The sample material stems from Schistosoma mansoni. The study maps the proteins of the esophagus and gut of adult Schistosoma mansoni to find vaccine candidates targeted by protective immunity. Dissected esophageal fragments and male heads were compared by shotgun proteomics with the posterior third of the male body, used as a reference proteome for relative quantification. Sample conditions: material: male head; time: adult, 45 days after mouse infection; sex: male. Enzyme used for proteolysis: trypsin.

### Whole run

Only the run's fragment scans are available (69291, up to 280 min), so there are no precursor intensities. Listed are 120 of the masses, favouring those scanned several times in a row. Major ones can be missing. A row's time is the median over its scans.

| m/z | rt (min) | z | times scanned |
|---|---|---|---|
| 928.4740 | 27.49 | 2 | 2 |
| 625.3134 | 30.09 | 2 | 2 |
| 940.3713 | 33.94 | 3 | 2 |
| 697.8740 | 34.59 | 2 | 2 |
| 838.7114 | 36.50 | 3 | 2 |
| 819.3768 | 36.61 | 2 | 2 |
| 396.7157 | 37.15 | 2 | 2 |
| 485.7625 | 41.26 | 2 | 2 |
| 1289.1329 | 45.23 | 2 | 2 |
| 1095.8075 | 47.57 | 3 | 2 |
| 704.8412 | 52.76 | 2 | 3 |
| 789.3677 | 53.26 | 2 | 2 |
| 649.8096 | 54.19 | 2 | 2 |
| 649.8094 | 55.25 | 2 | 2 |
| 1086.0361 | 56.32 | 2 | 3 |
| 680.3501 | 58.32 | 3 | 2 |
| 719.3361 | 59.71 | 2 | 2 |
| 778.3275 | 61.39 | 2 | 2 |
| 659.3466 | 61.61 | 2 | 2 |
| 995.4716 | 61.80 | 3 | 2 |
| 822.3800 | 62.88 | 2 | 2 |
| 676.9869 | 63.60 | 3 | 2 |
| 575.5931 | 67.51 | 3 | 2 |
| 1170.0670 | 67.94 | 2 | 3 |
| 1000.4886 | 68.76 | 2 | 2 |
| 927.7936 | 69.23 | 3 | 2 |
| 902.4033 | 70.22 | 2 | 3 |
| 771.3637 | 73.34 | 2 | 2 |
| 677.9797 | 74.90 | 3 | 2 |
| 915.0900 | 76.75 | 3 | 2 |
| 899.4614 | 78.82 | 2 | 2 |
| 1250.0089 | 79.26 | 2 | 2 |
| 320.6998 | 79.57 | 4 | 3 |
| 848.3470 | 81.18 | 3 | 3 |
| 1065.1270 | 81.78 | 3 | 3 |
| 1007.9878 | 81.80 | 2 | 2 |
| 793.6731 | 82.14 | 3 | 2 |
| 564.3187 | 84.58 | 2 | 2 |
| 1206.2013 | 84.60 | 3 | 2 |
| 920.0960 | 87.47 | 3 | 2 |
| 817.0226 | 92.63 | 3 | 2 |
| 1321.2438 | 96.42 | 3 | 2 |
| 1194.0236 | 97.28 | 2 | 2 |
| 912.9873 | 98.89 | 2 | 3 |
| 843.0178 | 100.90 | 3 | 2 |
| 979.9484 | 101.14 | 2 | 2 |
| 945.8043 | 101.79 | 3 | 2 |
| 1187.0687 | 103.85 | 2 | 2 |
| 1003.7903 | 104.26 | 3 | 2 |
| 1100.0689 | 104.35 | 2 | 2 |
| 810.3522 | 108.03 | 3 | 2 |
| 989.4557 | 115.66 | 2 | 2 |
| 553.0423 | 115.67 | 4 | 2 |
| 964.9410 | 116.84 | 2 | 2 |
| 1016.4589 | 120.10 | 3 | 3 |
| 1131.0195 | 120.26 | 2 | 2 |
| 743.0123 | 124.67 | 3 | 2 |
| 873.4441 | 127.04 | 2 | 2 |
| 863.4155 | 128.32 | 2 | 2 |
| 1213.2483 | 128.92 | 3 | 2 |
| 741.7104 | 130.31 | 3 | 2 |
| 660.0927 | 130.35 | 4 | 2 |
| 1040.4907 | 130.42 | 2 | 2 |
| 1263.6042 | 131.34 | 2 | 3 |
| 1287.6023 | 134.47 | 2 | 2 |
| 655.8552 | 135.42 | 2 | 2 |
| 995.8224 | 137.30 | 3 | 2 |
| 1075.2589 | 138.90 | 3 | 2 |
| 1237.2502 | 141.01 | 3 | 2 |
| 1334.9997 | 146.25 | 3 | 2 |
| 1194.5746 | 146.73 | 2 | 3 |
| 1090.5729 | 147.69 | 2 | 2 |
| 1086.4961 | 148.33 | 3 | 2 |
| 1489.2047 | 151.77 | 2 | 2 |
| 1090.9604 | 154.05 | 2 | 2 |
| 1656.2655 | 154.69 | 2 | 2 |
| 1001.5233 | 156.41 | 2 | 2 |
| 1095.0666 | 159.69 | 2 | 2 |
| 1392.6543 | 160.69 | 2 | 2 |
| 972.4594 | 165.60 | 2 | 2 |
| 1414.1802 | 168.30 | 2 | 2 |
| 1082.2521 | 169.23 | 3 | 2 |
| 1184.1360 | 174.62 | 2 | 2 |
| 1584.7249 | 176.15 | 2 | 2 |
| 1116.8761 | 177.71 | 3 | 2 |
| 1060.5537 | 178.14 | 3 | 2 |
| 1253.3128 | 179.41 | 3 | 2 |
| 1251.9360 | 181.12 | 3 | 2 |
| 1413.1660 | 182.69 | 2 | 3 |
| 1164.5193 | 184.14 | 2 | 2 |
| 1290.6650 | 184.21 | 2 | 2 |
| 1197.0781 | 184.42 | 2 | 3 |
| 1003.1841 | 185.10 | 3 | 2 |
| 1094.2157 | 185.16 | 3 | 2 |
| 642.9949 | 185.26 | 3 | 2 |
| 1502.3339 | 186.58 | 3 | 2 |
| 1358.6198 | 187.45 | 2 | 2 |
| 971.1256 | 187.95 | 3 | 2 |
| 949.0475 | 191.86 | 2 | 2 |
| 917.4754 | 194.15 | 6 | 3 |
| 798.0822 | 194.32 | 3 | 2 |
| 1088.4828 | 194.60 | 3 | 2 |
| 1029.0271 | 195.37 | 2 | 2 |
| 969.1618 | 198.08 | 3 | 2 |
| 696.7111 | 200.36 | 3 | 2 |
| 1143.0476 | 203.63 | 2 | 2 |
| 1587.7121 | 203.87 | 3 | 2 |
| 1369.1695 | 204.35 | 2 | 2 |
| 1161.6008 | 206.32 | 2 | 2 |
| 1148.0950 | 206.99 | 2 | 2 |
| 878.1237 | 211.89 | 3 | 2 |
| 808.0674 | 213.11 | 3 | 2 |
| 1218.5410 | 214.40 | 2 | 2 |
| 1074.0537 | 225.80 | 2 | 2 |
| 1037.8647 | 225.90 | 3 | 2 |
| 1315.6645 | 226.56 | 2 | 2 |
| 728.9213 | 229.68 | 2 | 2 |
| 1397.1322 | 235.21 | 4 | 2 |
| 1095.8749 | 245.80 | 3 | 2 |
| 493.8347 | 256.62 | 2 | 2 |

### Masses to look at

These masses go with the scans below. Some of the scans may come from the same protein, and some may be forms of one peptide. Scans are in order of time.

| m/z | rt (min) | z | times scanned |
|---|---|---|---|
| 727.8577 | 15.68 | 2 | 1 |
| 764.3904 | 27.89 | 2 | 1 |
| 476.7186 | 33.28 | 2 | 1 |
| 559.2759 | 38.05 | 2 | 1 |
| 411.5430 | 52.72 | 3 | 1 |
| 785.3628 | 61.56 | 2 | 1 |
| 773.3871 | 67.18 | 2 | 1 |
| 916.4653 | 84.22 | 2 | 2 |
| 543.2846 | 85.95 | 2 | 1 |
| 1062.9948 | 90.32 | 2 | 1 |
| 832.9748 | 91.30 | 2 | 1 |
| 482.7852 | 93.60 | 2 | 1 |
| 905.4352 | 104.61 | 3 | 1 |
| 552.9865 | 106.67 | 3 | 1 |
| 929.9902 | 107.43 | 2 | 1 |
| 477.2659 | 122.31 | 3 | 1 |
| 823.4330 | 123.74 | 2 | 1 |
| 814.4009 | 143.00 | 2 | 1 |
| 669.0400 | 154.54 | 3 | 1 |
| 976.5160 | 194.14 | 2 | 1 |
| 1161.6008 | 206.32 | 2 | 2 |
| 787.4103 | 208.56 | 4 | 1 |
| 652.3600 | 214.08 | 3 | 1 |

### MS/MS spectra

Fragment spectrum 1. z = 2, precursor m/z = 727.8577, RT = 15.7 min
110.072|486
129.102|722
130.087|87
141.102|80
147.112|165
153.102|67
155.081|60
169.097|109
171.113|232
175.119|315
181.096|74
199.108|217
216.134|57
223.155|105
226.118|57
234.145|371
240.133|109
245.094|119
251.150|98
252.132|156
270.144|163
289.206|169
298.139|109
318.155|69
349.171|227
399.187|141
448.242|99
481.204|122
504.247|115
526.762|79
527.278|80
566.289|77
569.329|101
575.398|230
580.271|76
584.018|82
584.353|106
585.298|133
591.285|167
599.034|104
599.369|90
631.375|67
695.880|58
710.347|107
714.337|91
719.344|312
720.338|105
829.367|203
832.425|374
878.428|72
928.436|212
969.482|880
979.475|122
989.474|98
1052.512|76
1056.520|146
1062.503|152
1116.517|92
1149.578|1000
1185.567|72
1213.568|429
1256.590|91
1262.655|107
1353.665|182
First choice: TPAEKVDEHVDSK (99%)
What each peak is: imm. H (110.072) | y1-H2O+ (129.102) | y1-NH3+ (130.087) | y1+ (147.112) | a2+ (171.113) | b2-H2O+ (181.096) | b2+ (199.108) | y2-H2O+ (216.134) | y2+ (234.145) | b3-H2O+ (252.132) | b3+ (270.144) | int. PAE (298.139) | y3+ (349.171) | b4+ (399.187) | y4+ (448.242) | int. VDEH (481.204) | b9++ (504.247) | b5+ (527.278) | y5+ (585.298) | y6+ (714.337) | parent-NH3++ (719.344) | y7+ (829.367) | y8+ (928.436) | b9-H2O+ (989.474) | y9+ (1056.520) | y10+ (1185.567) | y12+ (1353.665)
Another precursor seems to contribute: KLPM[Oxidation]HLQSSQNR/2 at m/z 727.88, with y1+ (175.119) | y5+ (591.285) | y7+ (832.425) | y8+ (969.482) | y9+ (1116.517) | y10+ (1213.568)

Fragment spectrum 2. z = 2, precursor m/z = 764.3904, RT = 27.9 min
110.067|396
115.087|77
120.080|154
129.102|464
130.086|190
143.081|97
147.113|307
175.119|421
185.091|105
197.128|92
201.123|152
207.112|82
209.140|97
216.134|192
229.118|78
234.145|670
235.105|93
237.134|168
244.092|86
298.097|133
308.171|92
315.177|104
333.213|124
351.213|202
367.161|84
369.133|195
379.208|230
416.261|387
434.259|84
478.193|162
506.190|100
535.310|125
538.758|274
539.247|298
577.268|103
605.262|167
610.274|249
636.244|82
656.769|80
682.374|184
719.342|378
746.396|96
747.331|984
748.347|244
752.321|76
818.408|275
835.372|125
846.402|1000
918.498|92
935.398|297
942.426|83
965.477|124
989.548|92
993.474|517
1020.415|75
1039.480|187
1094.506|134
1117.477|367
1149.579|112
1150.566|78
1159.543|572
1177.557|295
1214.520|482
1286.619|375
First choice: AAVHC[Carbamidomethyl]AHVFTTVSK (99%)
What each peak is: a2+ (115.087) | imm. F (120.080) | y1-H2O+ (129.102) | y1-NH3+ (130.086) | b2+ (143.081) | y1+ (147.113) | int. TV (201.123) | int. VH-CO (209.140) | y2-H2O+ (216.134) | y2+ (234.145) | int. VH (237.134) | int. HC[Carbamidomethyl] (298.097) | int. AVH (308.171) | y3+ (333.213) | a4+ (351.213) | int. HC[Carbamidomethyl]A (369.133) | b4+ (379.208) | y4+ (434.259) | int. HC[Carbamidomethyl]AH (506.190) | y5+ (535.310) | b10-H2O++ (538.758) | b5+ (539.247) | b6+ (610.274) | y6+ (682.374) | a7+ (719.342) | b7+ (747.331) | a8+ (818.408) | b8+ (846.402) | y8+ (918.498) | a9+ (965.477) | y9+ (989.548) | b9+ (993.474) | b10+ (1094.506) | y10+ (1149.579) | b11-H2O+ (1177.557) | y11+ (1286.619)

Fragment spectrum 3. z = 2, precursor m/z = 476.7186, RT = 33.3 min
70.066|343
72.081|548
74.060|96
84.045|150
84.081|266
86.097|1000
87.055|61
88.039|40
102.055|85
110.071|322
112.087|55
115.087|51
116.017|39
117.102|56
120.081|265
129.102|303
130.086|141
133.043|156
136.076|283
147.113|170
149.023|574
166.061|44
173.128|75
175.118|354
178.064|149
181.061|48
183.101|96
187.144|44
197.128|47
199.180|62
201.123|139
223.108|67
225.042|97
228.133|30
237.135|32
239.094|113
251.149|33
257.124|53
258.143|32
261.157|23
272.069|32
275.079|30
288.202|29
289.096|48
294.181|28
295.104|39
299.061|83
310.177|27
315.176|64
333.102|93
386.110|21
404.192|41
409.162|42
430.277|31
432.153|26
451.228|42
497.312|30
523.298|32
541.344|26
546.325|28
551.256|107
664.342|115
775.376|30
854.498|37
First choice: C[Carbamidomethyl]QLFNDR (85%)
What each peak is: imm. Q-NH3 (84.045) | imm. L/I (86.097) | imm. N (87.055) | imm. D (88.039) | imm. R-NH3 (112.087) | imm. F (120.081) | a1+ (133.043) | y1+ (175.118) | b2-NH3+ (272.069) | b2+ (289.096) | y3+ (404.192) | y4+ (551.256) | y5+ (664.342) | y6-NH3+ (775.376)

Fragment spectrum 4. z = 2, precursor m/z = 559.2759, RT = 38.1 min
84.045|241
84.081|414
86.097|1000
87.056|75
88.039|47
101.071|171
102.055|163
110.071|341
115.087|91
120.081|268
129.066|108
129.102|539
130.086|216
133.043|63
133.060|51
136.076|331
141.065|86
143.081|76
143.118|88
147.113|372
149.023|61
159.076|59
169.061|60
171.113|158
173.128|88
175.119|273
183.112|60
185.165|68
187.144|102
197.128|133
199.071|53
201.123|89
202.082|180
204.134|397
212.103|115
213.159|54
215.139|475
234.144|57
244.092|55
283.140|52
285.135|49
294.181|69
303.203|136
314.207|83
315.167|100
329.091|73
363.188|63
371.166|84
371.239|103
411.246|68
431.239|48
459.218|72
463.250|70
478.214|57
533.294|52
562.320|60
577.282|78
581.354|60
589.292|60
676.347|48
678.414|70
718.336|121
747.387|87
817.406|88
First choice: AASAVEELGDR (99%)
What each peak is: imm. E-H2O (84.045) | imm. L/I (86.097) | imm. D (88.039) | imm. E (102.055) | a2+ (115.087) | b2+ (143.081) | y1+ (175.119) | b3-H2O+ (212.103) | b4-H2O+ (283.140) | y5+ (589.292) | y6+ (718.336) | y7+ (817.406)
Another precursor seems to contribute: IGAQAVVDSEK/2 at m/z 558.80, with y1+ (147.113) | b2+ (171.113) | y3+ (363.188) | y4+ (478.214) | y5+ (577.282) | y6+ (676.347) | y7+ (747.387)

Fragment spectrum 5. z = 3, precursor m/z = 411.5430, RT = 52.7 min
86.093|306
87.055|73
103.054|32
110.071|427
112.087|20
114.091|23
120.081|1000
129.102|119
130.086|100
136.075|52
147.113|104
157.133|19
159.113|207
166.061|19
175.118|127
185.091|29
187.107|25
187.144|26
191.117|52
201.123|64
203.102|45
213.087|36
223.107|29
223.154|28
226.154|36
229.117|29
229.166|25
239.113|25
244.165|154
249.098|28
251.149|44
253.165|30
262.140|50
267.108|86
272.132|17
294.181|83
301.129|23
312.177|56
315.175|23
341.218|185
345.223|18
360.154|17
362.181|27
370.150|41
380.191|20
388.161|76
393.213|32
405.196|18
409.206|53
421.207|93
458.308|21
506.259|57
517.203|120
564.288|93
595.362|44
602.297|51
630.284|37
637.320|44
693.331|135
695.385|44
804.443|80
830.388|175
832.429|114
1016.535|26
First choice: SYHELFNPPK picked at isotope +1 (90%)
What each peak is: imm. N (87.055) | imm. H (110.071) | imm. F (120.081) | y1-H2O+ (129.102) | y1-NH3+ (130.086) | imm. Y (136.075) | y1+ (147.113) | a2+ (223.107) | y2-H2O+ (226.154) | int. HE-CO (239.113) | y2+ (244.165) | int. HE-H2O (249.098) | int. HE (267.108) | int. YH (301.129) | y3+ (341.218) | int. HEL-H2O (362.181) | b3-H2O+ (370.150) | int. HEL (380.191) | b3+ (388.161) | b4+ (517.203) | a5+ (602.297) | b5+ (630.284)

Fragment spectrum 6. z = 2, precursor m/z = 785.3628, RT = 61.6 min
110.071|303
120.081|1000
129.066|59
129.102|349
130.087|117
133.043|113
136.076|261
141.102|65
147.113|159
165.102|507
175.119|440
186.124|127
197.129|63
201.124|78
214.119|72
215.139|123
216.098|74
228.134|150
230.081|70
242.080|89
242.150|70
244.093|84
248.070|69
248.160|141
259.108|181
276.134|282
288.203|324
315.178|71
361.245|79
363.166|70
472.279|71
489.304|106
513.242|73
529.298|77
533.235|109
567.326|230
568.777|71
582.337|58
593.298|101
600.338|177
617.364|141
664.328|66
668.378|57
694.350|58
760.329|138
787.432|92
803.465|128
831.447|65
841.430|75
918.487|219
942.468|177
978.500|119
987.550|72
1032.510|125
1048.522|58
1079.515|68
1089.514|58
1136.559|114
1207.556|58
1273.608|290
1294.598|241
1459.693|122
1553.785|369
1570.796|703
First choice: FQSC[Carbamidomethyl]EDSVQQLTK (99%)
What each peak is: imm. F (120.081) | y1-H2O+ (129.102) | y1-NH3+ (130.087) | imm. C(cam) (133.043) | y1+ (147.113) | y2+ (248.160) | b2-NH3+ (259.108) | b2+ (276.134) | y3+ (361.245) | b3+ (363.166) | y4-NH3+ (472.279) | y4+ (489.304) | y5-NH3+ (600.338) | y5+ (617.364) | y7+ (803.465) | y8+ (918.487) | y10+ (1207.556) | y11+ (1294.598)

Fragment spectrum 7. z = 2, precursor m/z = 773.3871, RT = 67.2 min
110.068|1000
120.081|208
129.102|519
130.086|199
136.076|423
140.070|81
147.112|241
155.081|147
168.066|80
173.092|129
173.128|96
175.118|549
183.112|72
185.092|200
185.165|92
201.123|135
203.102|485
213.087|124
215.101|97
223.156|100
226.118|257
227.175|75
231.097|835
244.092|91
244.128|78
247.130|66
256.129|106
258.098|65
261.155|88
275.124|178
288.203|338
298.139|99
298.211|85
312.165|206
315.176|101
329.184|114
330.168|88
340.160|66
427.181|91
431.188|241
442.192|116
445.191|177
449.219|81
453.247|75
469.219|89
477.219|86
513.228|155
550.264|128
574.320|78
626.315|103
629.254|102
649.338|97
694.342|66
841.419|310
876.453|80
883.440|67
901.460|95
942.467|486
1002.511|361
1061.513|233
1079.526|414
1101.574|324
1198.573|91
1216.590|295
First choice: TEVDVTEPTNEALK (99%)
What each peak is: y1-H2O+ (129.102) | y1-NH3+ (130.086) | y1+ (147.112) | a2+ (203.102) | b2-H2O+ (213.087) | b2+ (231.097) | b3+ (330.168) | b4-H2O+ (427.181) | int. EPTN (442.192) | b4+ (445.191) | int. PTNEA (513.228) | y5+ (574.320) | int. PTNEAL (626.315) | y12-H2O++ (649.338) | y8-H2O+ (883.440) | y8+ (901.460) | y9+ (1002.511) | y10+ (1101.574) | y11-H2O+ (1198.573) | y11+ (1216.590)
Another precursor seems to contribute: ATATTPQNLVTGMNK/2 at m/z 773.90, with b2+ (173.092) | b3+ (244.128) | y2+ (261.155) | y4+ (449.219) | y5+ (550.264) | y8+ (876.453)

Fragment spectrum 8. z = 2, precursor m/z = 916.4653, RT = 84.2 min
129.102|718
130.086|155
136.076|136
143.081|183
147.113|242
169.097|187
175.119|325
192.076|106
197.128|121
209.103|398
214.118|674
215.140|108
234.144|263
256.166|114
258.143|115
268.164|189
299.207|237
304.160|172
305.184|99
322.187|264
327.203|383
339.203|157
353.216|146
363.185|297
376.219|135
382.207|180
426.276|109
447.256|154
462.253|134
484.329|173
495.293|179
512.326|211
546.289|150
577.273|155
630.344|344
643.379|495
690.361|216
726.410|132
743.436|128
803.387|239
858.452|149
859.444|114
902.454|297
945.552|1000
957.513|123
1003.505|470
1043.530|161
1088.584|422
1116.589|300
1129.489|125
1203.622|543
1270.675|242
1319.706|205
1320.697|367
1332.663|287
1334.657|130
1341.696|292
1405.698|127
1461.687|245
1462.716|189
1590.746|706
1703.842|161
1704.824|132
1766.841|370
First choice: KLEEESLTVQEIEER (99%)
What each peak is: y1+ (175.119) | y2+ (304.160) | b3-H2O+ (353.216) | y4+ (546.289) | y6+ (803.387) | y7+ (902.454) | y8+ (1003.505) | y9+ (1116.589) | y10+ (1203.622) | y11+ (1332.663) | y13+ (1590.746) | y14+ (1703.842)
Another precursor seems to contribute: KGVNLPGAHVDLPAVSEK/2 at m/z 916.01, with y1+ (147.113) | y3+ (363.185) | y4+ (462.253) | y6+ (630.344) | y8+ (858.452) | b11+ (1088.584)

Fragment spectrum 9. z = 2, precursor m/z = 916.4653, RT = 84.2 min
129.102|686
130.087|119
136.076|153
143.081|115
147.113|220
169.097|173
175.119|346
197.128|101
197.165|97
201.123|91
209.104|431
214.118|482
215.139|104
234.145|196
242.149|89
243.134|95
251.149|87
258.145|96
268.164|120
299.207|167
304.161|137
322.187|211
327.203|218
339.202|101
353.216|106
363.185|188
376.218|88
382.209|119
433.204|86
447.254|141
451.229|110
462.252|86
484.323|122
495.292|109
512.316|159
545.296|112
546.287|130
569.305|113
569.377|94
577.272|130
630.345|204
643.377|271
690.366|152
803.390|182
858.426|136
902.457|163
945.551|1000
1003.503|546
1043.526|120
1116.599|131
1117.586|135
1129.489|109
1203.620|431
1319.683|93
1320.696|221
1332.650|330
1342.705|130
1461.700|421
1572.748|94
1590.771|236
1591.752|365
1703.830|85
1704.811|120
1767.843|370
Same precursor as scan 8 and at about the same time. Recurring here: that scan's y4+, y6+, y7+, y8+, y9+, y10+, y11+ and y14+.
First choice: KLEEESLTVQEIEER (99%)
What each peak is: y1+ (175.119) | y2+ (304.161) | b3-H2O+ (353.216) | y3+ (433.204) | y4+ (546.287) | y6+ (803.390) | y7+ (902.457) | y8+ (1003.503) | y9+ (1116.599) | y10+ (1203.620) | y11+ (1332.650) | y12+ (1461.700) | y13-H2O+ (1572.748) | y14+ (1703.830)
Another precursor seems to contribute: KGVNLPGAHVDLPAVSEK/2 at m/z 916.01, with y1+ (147.113) | y3+ (363.185) | y4+ (462.252) | b5+ (512.316) | y6+ (630.345)

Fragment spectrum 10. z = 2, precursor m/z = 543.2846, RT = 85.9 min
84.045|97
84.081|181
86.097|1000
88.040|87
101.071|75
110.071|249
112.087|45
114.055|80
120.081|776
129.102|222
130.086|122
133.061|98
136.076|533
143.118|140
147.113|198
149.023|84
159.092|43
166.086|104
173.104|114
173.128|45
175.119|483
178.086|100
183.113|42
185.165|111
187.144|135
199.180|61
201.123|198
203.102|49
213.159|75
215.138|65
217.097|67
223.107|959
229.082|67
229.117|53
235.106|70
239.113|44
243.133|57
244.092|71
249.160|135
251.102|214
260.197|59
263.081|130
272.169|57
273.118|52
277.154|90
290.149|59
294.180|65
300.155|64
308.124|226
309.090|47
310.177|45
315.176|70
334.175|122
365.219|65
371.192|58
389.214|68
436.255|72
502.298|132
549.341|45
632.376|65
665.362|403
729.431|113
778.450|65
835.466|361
First choice: SYGIYIVDR (99%)
What each peak is: imm. L/I (86.097) | imm. D (88.040) | imm. R-NH3 (112.087) | imm. Y (136.076) | y1+ (175.119) | int. IV-CO (185.165) | int. IV (213.159) | a2+ (223.107) | int. IY-CO (249.160) | b2+ (251.102) | y2-NH3+ (273.118) | int. IY (277.154) | y2+ (290.149) | b3+ (308.124) | int. YGI (334.175) | y3+ (389.214) | y4+ (502.298) | y5+ (665.362) | y6+ (778.450) | y7+ (835.466)

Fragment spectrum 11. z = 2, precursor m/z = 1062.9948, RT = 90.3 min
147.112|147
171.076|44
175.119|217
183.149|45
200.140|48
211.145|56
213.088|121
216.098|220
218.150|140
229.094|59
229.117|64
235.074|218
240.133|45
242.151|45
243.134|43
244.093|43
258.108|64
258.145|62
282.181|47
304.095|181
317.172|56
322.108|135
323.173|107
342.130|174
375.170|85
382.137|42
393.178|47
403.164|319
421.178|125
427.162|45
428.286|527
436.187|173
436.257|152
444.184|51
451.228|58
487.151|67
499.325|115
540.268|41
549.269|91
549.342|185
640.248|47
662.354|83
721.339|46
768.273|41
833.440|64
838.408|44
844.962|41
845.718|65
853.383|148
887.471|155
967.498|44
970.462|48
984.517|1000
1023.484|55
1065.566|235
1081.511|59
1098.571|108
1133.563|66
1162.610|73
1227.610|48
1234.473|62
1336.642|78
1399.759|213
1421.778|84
First choice: TNNNPDEIENPPQIIC[Carbamidomethyl]EK (99%)
What each peak is: y1+ (147.112) | b2+ (216.098) | y2-H2O+ (258.145) | int. PPQ (323.173) | int. PDE (342.130) | int. IC[Carbamidomethyl]E (403.164) | b4-NH3+ (427.162) | y3+ (436.187) | int. PPQI (436.257) | b4+ (444.184) | y4+ (549.269) | int. PPQII (549.342) | y5+ (662.354) | b7-NH3+ (768.273) | y7+ (887.471) | y8-NH3+ (967.498) | y8+ (984.517) | y9+ (1098.571) | y10+ (1227.610)

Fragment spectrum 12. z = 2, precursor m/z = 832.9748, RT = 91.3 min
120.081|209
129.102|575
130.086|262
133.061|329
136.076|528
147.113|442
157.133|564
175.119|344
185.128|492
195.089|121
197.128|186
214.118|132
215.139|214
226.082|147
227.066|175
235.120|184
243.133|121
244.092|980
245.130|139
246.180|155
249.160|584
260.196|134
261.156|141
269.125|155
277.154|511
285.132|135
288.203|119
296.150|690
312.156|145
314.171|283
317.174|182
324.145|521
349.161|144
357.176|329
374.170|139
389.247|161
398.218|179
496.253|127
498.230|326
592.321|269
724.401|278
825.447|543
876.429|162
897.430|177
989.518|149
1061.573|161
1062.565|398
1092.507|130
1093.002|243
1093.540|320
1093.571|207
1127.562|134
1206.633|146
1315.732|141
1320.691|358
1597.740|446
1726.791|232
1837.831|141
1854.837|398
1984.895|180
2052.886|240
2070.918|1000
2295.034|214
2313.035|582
First choice: REPDIITPNGLNVVK (90%)
What each peak is: y1-H2O+ (129.102) | y1-NH3+ (130.086) | y1+ (147.113) | y2+ (246.180) | b2-NH3+ (269.125) | b4+ (498.230) | b6+ (724.401) | b7+ (825.447) | b10+ (1093.571) | b11+ (1206.633) | b12+ (1320.691)

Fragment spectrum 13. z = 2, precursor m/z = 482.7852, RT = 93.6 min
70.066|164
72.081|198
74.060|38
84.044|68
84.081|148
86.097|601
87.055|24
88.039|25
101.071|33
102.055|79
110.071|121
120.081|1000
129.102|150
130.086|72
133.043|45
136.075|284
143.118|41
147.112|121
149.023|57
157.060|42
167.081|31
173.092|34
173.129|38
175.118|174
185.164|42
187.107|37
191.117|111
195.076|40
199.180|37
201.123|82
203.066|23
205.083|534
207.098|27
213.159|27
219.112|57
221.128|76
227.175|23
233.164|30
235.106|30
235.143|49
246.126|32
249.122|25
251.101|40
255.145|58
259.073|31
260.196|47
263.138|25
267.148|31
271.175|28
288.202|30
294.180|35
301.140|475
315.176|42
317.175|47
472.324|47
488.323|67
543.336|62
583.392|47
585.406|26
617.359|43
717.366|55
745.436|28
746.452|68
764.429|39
First choice: FAYVLVPR (85%)
What each peak is: imm. P (70.066) | imm. V (72.081) | imm. L/I (86.097) | imm. F (120.081) | imm. Y (136.075) | y1+ (175.118) | int. VL-CO (185.164) | a2+ (191.117) | int. VL (213.159) | b2+ (219.112) | int. AY (235.106) | int. YV-CO (235.143) | y2-NH3+ (255.145) | int. YV (263.138) | y5+ (583.392) | y6+ (746.452)

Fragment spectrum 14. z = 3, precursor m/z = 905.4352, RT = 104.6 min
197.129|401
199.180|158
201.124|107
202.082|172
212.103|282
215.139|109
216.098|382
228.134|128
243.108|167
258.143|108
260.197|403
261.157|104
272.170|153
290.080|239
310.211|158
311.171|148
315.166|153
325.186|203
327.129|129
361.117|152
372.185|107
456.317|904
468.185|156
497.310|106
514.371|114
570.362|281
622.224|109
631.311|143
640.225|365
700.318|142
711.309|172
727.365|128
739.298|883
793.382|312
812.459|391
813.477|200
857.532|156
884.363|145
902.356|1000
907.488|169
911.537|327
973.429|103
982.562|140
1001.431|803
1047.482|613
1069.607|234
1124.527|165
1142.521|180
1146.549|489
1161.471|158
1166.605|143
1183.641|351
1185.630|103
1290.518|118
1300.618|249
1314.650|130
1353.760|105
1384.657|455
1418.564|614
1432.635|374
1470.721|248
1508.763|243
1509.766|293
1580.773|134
First choice: SDQHGDVYVC[Carbamidomethyl]EAGINSAVNQNPVIK (99%)
What each peak is: int. PV (197.129) | int. NS (202.082) | int. NP (212.103) | int. IN (228.134) | int. NQ (243.108) | int. SAV (258.143) | y2+ (260.197) | int. C[Carbamidomethyl]E (290.080) | int. PVI (310.211) | int. NPV (311.171) | int. INS (315.166) | int. C[Carbamidomethyl]EA (361.117) | int. GINS (372.185) | y4+ (456.317) | b4+ (468.185) | y5+ (570.362) | b6-H2O+ (622.224) | b6+ (640.225) | a7+ (711.309) | b7+ (739.298) | y7+ (812.459) | b8-H2O+ (884.363) | b8+ (902.356) | y8+ (911.537) | y9+ (982.562) | b9+ (1001.431) | y10+ (1069.607) | b10+ (1161.471) | y11-NH3+ (1166.605) | y11+ (1183.641) | b11+ (1290.518) | y13+ (1353.760) | b13+ (1418.564)

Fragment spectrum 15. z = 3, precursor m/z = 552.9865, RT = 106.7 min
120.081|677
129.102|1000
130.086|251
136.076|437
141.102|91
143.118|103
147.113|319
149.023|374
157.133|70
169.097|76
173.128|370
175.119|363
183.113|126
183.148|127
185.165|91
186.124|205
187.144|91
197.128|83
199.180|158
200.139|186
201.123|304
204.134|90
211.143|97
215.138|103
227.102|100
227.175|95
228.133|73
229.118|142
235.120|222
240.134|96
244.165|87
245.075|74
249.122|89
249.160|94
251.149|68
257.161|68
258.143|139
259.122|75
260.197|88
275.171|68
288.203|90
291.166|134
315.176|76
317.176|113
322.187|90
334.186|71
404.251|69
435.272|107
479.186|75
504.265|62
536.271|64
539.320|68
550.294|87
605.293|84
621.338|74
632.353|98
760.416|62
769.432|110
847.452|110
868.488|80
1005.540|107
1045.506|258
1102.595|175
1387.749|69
First choice: VKEVVPHVFSFLQK (90%)
What each peak is: imm. F (120.081) | y1-H2O+ (129.102) | y1-NH3+ (130.086) | y1+ (147.113) | b2-NH3+ (211.143) | y2-H2O+ (257.161) | y2-NH3+ (258.143) | y2+ (275.171) | int. VPH (334.186) | y6+ (769.432) | y7+ (868.488) | y8+ (1005.540) | y9+ (1102.595)

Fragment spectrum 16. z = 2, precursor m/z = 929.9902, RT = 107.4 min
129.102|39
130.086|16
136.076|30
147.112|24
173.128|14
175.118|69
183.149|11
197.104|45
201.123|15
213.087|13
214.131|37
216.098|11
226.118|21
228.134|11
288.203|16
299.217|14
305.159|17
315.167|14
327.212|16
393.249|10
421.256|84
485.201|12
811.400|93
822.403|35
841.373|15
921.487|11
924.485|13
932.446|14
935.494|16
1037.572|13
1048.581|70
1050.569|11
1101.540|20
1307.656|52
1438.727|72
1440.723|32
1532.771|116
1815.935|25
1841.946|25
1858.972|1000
First choice: GRIPQGSDLLTQGDVFR (99%)
What each peak is: y1+ (175.118) | b2-NH3+ (197.104) | b2+ (214.131) | a3+ (299.217) | y2-NH3+ (305.159) | b3+ (327.212) | y3+ (421.256) | int. PQGSD (485.201) | b8+ (811.400) | y7+ (822.403) | parent-NH3++ (921.487) | b9+ (924.485) | y8+ (935.494) | b10+ (1037.572) | y9+ (1048.581) | y12+ (1307.656) | b14+ (1438.727) | y14+ (1532.771) | parent+ (1858.972)

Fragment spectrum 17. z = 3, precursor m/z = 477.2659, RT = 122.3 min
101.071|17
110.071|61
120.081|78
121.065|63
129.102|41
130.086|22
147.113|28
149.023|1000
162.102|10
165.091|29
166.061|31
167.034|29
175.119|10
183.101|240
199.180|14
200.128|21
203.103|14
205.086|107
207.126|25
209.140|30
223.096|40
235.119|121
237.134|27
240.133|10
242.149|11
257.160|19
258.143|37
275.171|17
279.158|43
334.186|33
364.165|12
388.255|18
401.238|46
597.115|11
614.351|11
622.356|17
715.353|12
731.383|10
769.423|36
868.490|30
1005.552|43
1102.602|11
Relative to scan 15, the neutral mass is about 227.16 Da lighter. Shared peaks include scan 15's y1+, y2+, y6+, y7+, y8+ and y9+.
First choice: EVVPHVFSFLQK (99%)
What each peak is: imm. Q (101.071) | imm. H (110.071) | imm. F (120.081) | y1-H2O+ (129.102) | y1-NH3+ (130.086) | y1+ (147.113) | y2-H2O+ (257.160) | y2-NH3+ (258.143) | y2+ (275.171) | y3+ (388.255) | y5+ (622.356) | y6+ (769.423) | y7+ (868.490) | y8+ (1005.552) | y9+ (1102.602)

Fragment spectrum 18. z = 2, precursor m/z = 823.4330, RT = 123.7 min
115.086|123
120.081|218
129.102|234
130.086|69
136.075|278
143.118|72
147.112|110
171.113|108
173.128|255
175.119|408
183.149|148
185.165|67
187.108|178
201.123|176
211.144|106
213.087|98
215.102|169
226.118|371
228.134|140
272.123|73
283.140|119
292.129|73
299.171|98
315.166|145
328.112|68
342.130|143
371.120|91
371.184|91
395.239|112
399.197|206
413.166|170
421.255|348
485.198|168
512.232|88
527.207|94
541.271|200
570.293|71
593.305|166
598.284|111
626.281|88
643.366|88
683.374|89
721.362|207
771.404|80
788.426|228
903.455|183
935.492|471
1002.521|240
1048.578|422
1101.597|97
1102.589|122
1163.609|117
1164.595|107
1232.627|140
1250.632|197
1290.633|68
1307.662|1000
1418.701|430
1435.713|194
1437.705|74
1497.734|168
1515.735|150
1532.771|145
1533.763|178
Against scan 16, the neutral mass is about 213.11 Da lighter. Recurring here: scan 16's y1+, y3+, y8+, y9+, y12+ and y14+. Moved by the same mass: that scan's b8+ to 598.284 (b6+ here).
First choice: IPQGSDLLTQGDVFR (99%)
What each peak is: imm. F (120.081) | y1+ (175.119) | a2+ (183.149) | int. DV-CO (187.108) | b2+ (211.144) | int. DV (215.102) | int. PQ (226.118) | int. GDV (272.123) | int. PQG (283.140) | y3+ (421.255) | int. PQGSD (485.198) | y5+ (593.305) | b6+ (598.284) | y6+ (721.362) | y8+ (935.492) | y9+ (1048.578) | y10+ (1163.609) | y11-H2O+ (1232.627) | y11+ (1250.632) | y12-NH3+ (1290.633) | y12+ (1307.662) | y13-NH3+ (1418.701) | y13+ (1435.713) | y14-NH3+ (1515.735) | y14+ (1532.771) | y14+ iso1 (1533.763)

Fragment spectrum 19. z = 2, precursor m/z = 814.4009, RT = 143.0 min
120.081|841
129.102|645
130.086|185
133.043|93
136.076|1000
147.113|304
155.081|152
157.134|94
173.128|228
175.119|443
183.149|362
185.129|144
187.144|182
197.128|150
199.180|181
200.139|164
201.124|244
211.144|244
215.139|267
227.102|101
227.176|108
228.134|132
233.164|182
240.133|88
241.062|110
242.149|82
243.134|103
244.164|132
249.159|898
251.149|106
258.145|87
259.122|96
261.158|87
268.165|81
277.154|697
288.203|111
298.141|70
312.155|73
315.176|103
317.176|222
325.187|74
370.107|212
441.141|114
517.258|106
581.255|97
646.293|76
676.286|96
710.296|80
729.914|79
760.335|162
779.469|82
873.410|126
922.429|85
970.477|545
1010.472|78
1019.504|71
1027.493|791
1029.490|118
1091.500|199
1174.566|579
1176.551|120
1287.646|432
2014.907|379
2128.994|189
First choice: YILFGPLNEVC[Carbamidomethyl]M[Oxidation]R (90%)
What each peak is: imm. F (120.081) | imm. C(cam) (133.043) | imm. Y (136.076) | y1+ (175.119) | a2+ (249.159) | int. GPL (268.165) | b2+ (277.154) | int. PLN (325.187) | y4-CH4SO+ (517.258) | y4+ (581.255) | y5+ (710.296) | y8-CH4SO+ (970.477) | y9-CH4SO+ (1027.493) | y9+ (1091.500) | y10-CH4SO+ (1174.566) | y11-CH4SO+ (1287.646)

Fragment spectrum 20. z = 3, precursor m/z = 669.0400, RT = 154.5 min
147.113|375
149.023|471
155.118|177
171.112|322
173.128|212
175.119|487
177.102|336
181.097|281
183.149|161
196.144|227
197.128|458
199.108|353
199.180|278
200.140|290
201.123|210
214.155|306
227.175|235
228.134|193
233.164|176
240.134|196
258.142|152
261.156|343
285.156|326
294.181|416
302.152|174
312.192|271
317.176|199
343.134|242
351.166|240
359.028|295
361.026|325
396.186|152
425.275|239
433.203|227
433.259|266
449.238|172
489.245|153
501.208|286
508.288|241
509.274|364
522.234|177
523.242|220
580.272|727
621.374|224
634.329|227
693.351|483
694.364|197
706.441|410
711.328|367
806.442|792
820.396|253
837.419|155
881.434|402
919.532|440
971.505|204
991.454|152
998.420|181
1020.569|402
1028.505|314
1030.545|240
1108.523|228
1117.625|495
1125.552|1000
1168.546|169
First choice: QLGNLILKPFGLSTDNFK (90%)
What each peak is: y1+ (147.113) | a2+ (214.155) | int. GLS-H2O (240.134) | int. GLS (258.142) | int. LGN (285.156) | y2+ (294.181) | int. PFG (302.152) | b4-NH3+ (396.186) | b5-H2O+ (508.288) | b5-NH3+ (509.274) | b6-H2O+ (621.374) | y6+ (711.328) | y8+ (881.434) | y9+ (1028.505) | y10-NH3+ (1108.523) | y10+ (1125.552)

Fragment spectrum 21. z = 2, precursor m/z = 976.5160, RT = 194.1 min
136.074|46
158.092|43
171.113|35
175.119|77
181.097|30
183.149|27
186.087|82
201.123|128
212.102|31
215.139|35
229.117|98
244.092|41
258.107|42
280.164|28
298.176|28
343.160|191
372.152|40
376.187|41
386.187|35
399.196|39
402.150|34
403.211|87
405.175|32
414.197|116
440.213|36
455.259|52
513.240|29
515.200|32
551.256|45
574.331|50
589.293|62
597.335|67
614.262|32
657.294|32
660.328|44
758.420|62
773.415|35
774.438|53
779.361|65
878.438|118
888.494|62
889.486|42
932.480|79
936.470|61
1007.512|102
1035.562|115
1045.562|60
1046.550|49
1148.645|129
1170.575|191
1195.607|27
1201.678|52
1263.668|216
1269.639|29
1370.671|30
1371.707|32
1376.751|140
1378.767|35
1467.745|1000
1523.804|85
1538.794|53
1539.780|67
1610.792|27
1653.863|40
First choice: unidentified
Some peaks fit a peptide that may have been co-isolated: DLNAAPTVYAYLAWPMR/2 at m/z 976.49, with y1+ (175.119) | b2+ (229.117) | b3+ (343.160) | y3+ (403.211) | b4+ (414.197) | y4+ (589.293) | y5+ (660.328) | y6+ (773.415) | y7+ (936.470) | y8+ (1007.512) | y9+ (1170.575) | y10+ (1269.639) | y12+ (1467.745)

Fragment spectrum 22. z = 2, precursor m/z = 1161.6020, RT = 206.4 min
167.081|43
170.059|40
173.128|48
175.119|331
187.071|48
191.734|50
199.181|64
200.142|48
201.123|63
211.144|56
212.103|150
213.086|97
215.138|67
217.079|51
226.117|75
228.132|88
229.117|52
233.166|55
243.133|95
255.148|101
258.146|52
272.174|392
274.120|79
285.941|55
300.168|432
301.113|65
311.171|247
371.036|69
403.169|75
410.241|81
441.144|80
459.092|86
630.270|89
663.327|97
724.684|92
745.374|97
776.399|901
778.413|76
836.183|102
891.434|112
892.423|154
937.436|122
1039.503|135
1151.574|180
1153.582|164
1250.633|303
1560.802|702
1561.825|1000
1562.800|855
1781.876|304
First choice: WLIEGYPNVVLFDIGSSAWR (90%)
What each peak is: y1+ (175.119) | int. EG (187.071) | int. DI-CO (201.123) | int. PN (212.103) | int. IE-CO (215.138) | int. DI (229.117) | int. IE (243.133) | a2+ (272.174) | b2+ (300.168) | int. PNV (311.171) | y6+ (663.327) | y7+ (776.399) | y8+ (891.434) | y10+ (1151.574) | b10-H2O+ (1153.582) | y11+ (1250.633) | y14+ (1560.802)

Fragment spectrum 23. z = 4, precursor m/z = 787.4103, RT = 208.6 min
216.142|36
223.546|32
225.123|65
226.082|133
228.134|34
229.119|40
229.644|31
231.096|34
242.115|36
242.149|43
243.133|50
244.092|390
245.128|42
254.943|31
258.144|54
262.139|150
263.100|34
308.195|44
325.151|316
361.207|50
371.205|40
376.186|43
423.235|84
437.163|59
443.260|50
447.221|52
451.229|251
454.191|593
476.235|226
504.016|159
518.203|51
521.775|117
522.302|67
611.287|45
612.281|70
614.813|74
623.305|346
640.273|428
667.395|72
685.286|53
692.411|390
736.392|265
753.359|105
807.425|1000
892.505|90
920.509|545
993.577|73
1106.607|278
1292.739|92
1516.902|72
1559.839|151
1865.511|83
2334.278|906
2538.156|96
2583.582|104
First choice: ELETDPQPPIIAHFHEWLTSIGLVFTR (90%)
What each peak is: b2-H2O+ (225.123) | b2+ (243.133) | y3+ (423.235) | y4+ (522.302) | y6+ (692.411) | y9+ (993.577) | y11+ (1292.739) | y20+ (2334.278)

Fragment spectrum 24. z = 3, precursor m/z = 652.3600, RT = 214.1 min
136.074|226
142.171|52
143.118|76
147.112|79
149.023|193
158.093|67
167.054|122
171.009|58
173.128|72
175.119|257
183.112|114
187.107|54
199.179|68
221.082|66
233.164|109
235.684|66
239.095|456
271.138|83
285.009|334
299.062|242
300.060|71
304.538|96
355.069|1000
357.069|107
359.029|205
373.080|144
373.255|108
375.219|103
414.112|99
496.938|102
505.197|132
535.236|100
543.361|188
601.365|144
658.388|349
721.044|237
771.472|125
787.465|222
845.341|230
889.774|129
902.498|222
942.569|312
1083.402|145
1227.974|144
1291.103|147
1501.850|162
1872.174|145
First choice: none found

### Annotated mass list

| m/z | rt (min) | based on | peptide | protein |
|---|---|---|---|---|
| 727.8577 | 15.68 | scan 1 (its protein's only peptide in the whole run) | TPAEKVDEHVDSK | ATP-dependent Clp protease proteolytic subunit (A0A3Q0KVD5) (rests on one peptide) |
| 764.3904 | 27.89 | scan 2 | AAVHC[Carbamidomethyl]AHVFTTVSK | Glycogen [starch] synthase (A0A3Q0KCW2) |
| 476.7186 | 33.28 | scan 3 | C[Carbamidomethyl]QLFNDR | Glycogen [starch] synthase (A0A3Q0KCW2) |
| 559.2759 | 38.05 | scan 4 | AASAVEELGDR | Glycogen [starch] synthase (A0A3Q0KCW2) |
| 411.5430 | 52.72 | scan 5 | SYHELFNPPK picked at isotope +1 | Smp_061940 |
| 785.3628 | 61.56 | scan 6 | FQSC[Carbamidomethyl]EDSVQQLTK | Glycogen [starch] synthase (A0A3Q0KCW2) |
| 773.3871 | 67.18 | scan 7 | TEVDVTEPTNEALK | Glycogen [starch] synthase (A0A3Q0KCW2) |
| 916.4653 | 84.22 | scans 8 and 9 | KLEEESLTVQEIEER | Putative tetratricopeptide protein (G4VA50) |
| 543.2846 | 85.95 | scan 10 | SYGIYIVDR | Glycogen [starch] synthase (A0A3Q0KCW2) |
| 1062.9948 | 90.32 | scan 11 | TNNNPDEIENPPQIIC[Carbamidomethyl]EK | Ig-like domain-containing protein (A0A5K4F4X5) |
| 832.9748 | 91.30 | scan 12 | REPDIITPNGLNVVK | Glycogen [starch] synthase (A0A3Q0KCW2) |
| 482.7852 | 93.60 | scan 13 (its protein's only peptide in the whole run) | FAYVLVPR | Protein YIPF (G4VEH9) (rests on one peptide) |
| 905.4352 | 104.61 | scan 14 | SDQHGDVYVC[Carbamidomethyl]EAGINSAVNQNPVIK | Ig-like domain-containing protein (A0A5K4F4X5) |
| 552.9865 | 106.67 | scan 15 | VKEVVPHVFSFLQK | MICOS complex subunit MIC13 (Q27260) |
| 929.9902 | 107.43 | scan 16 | GRIPQGSDLLTQGDVFR | Glycogen [starch] synthase (A0A3Q0KCW2) |
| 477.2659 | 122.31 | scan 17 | EVVPHVFSFLQK | MICOS complex subunit MIC13 (Q27260) |
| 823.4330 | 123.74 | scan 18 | IPQGSDLLTQGDVFR | Glycogen [starch] synthase (A0A3Q0KCW2) |
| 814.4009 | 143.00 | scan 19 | YILFGPLNEVC[Carbamidomethyl]M[Oxidation]R | Glycogen [starch] synthase (A0A3Q0KCW2) |
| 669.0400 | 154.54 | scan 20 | QLGNLILKPFGLSTDNFK | Putative tetratricopeptide protein (G4VA50) |
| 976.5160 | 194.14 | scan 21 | unlabelled | - |
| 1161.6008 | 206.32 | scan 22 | WLIEGYPNVVLFDIGSSAWR | Glycogen [starch] synthase (A0A3Q0KCW2) |
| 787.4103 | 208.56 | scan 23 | ELETDPQPPIIAHFHEWLTSIGLVFTR | Glycogen [starch] synthase (A0A3Q0KCW2) |
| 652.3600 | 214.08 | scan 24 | unlabelled | - |

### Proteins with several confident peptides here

- Scans 2, 3, 4, 6, 7, 10, 12, 16, 18, 19, 22 and 23: 12 peptides of Glycogen [starch] synthase (A0A3Q0KCW2). These scans cover residues 59-96, 114-133, 179-205, 260-273, 285-299, 424-440, 476-482, 560-568 and 570-582 of its 713 residues.
- Scans 8, 9 and 20: 2 peptides of Putative tetratricopeptide protein (G4VA50). These scans cover residues 50-64 and 205-222 of its 245 residues.
- Scans 11 and 14: 2 peptides of Ig-like domain-containing protein (A0A5K4F4X5). These scans cover residues 97-114 and 207-231 of its 529 residues.
- Scans 15 and 17: 2 peptides of MICOS complex subunit MIC13 (Q27260). These scans cover residues 41-54 of its 98 residues.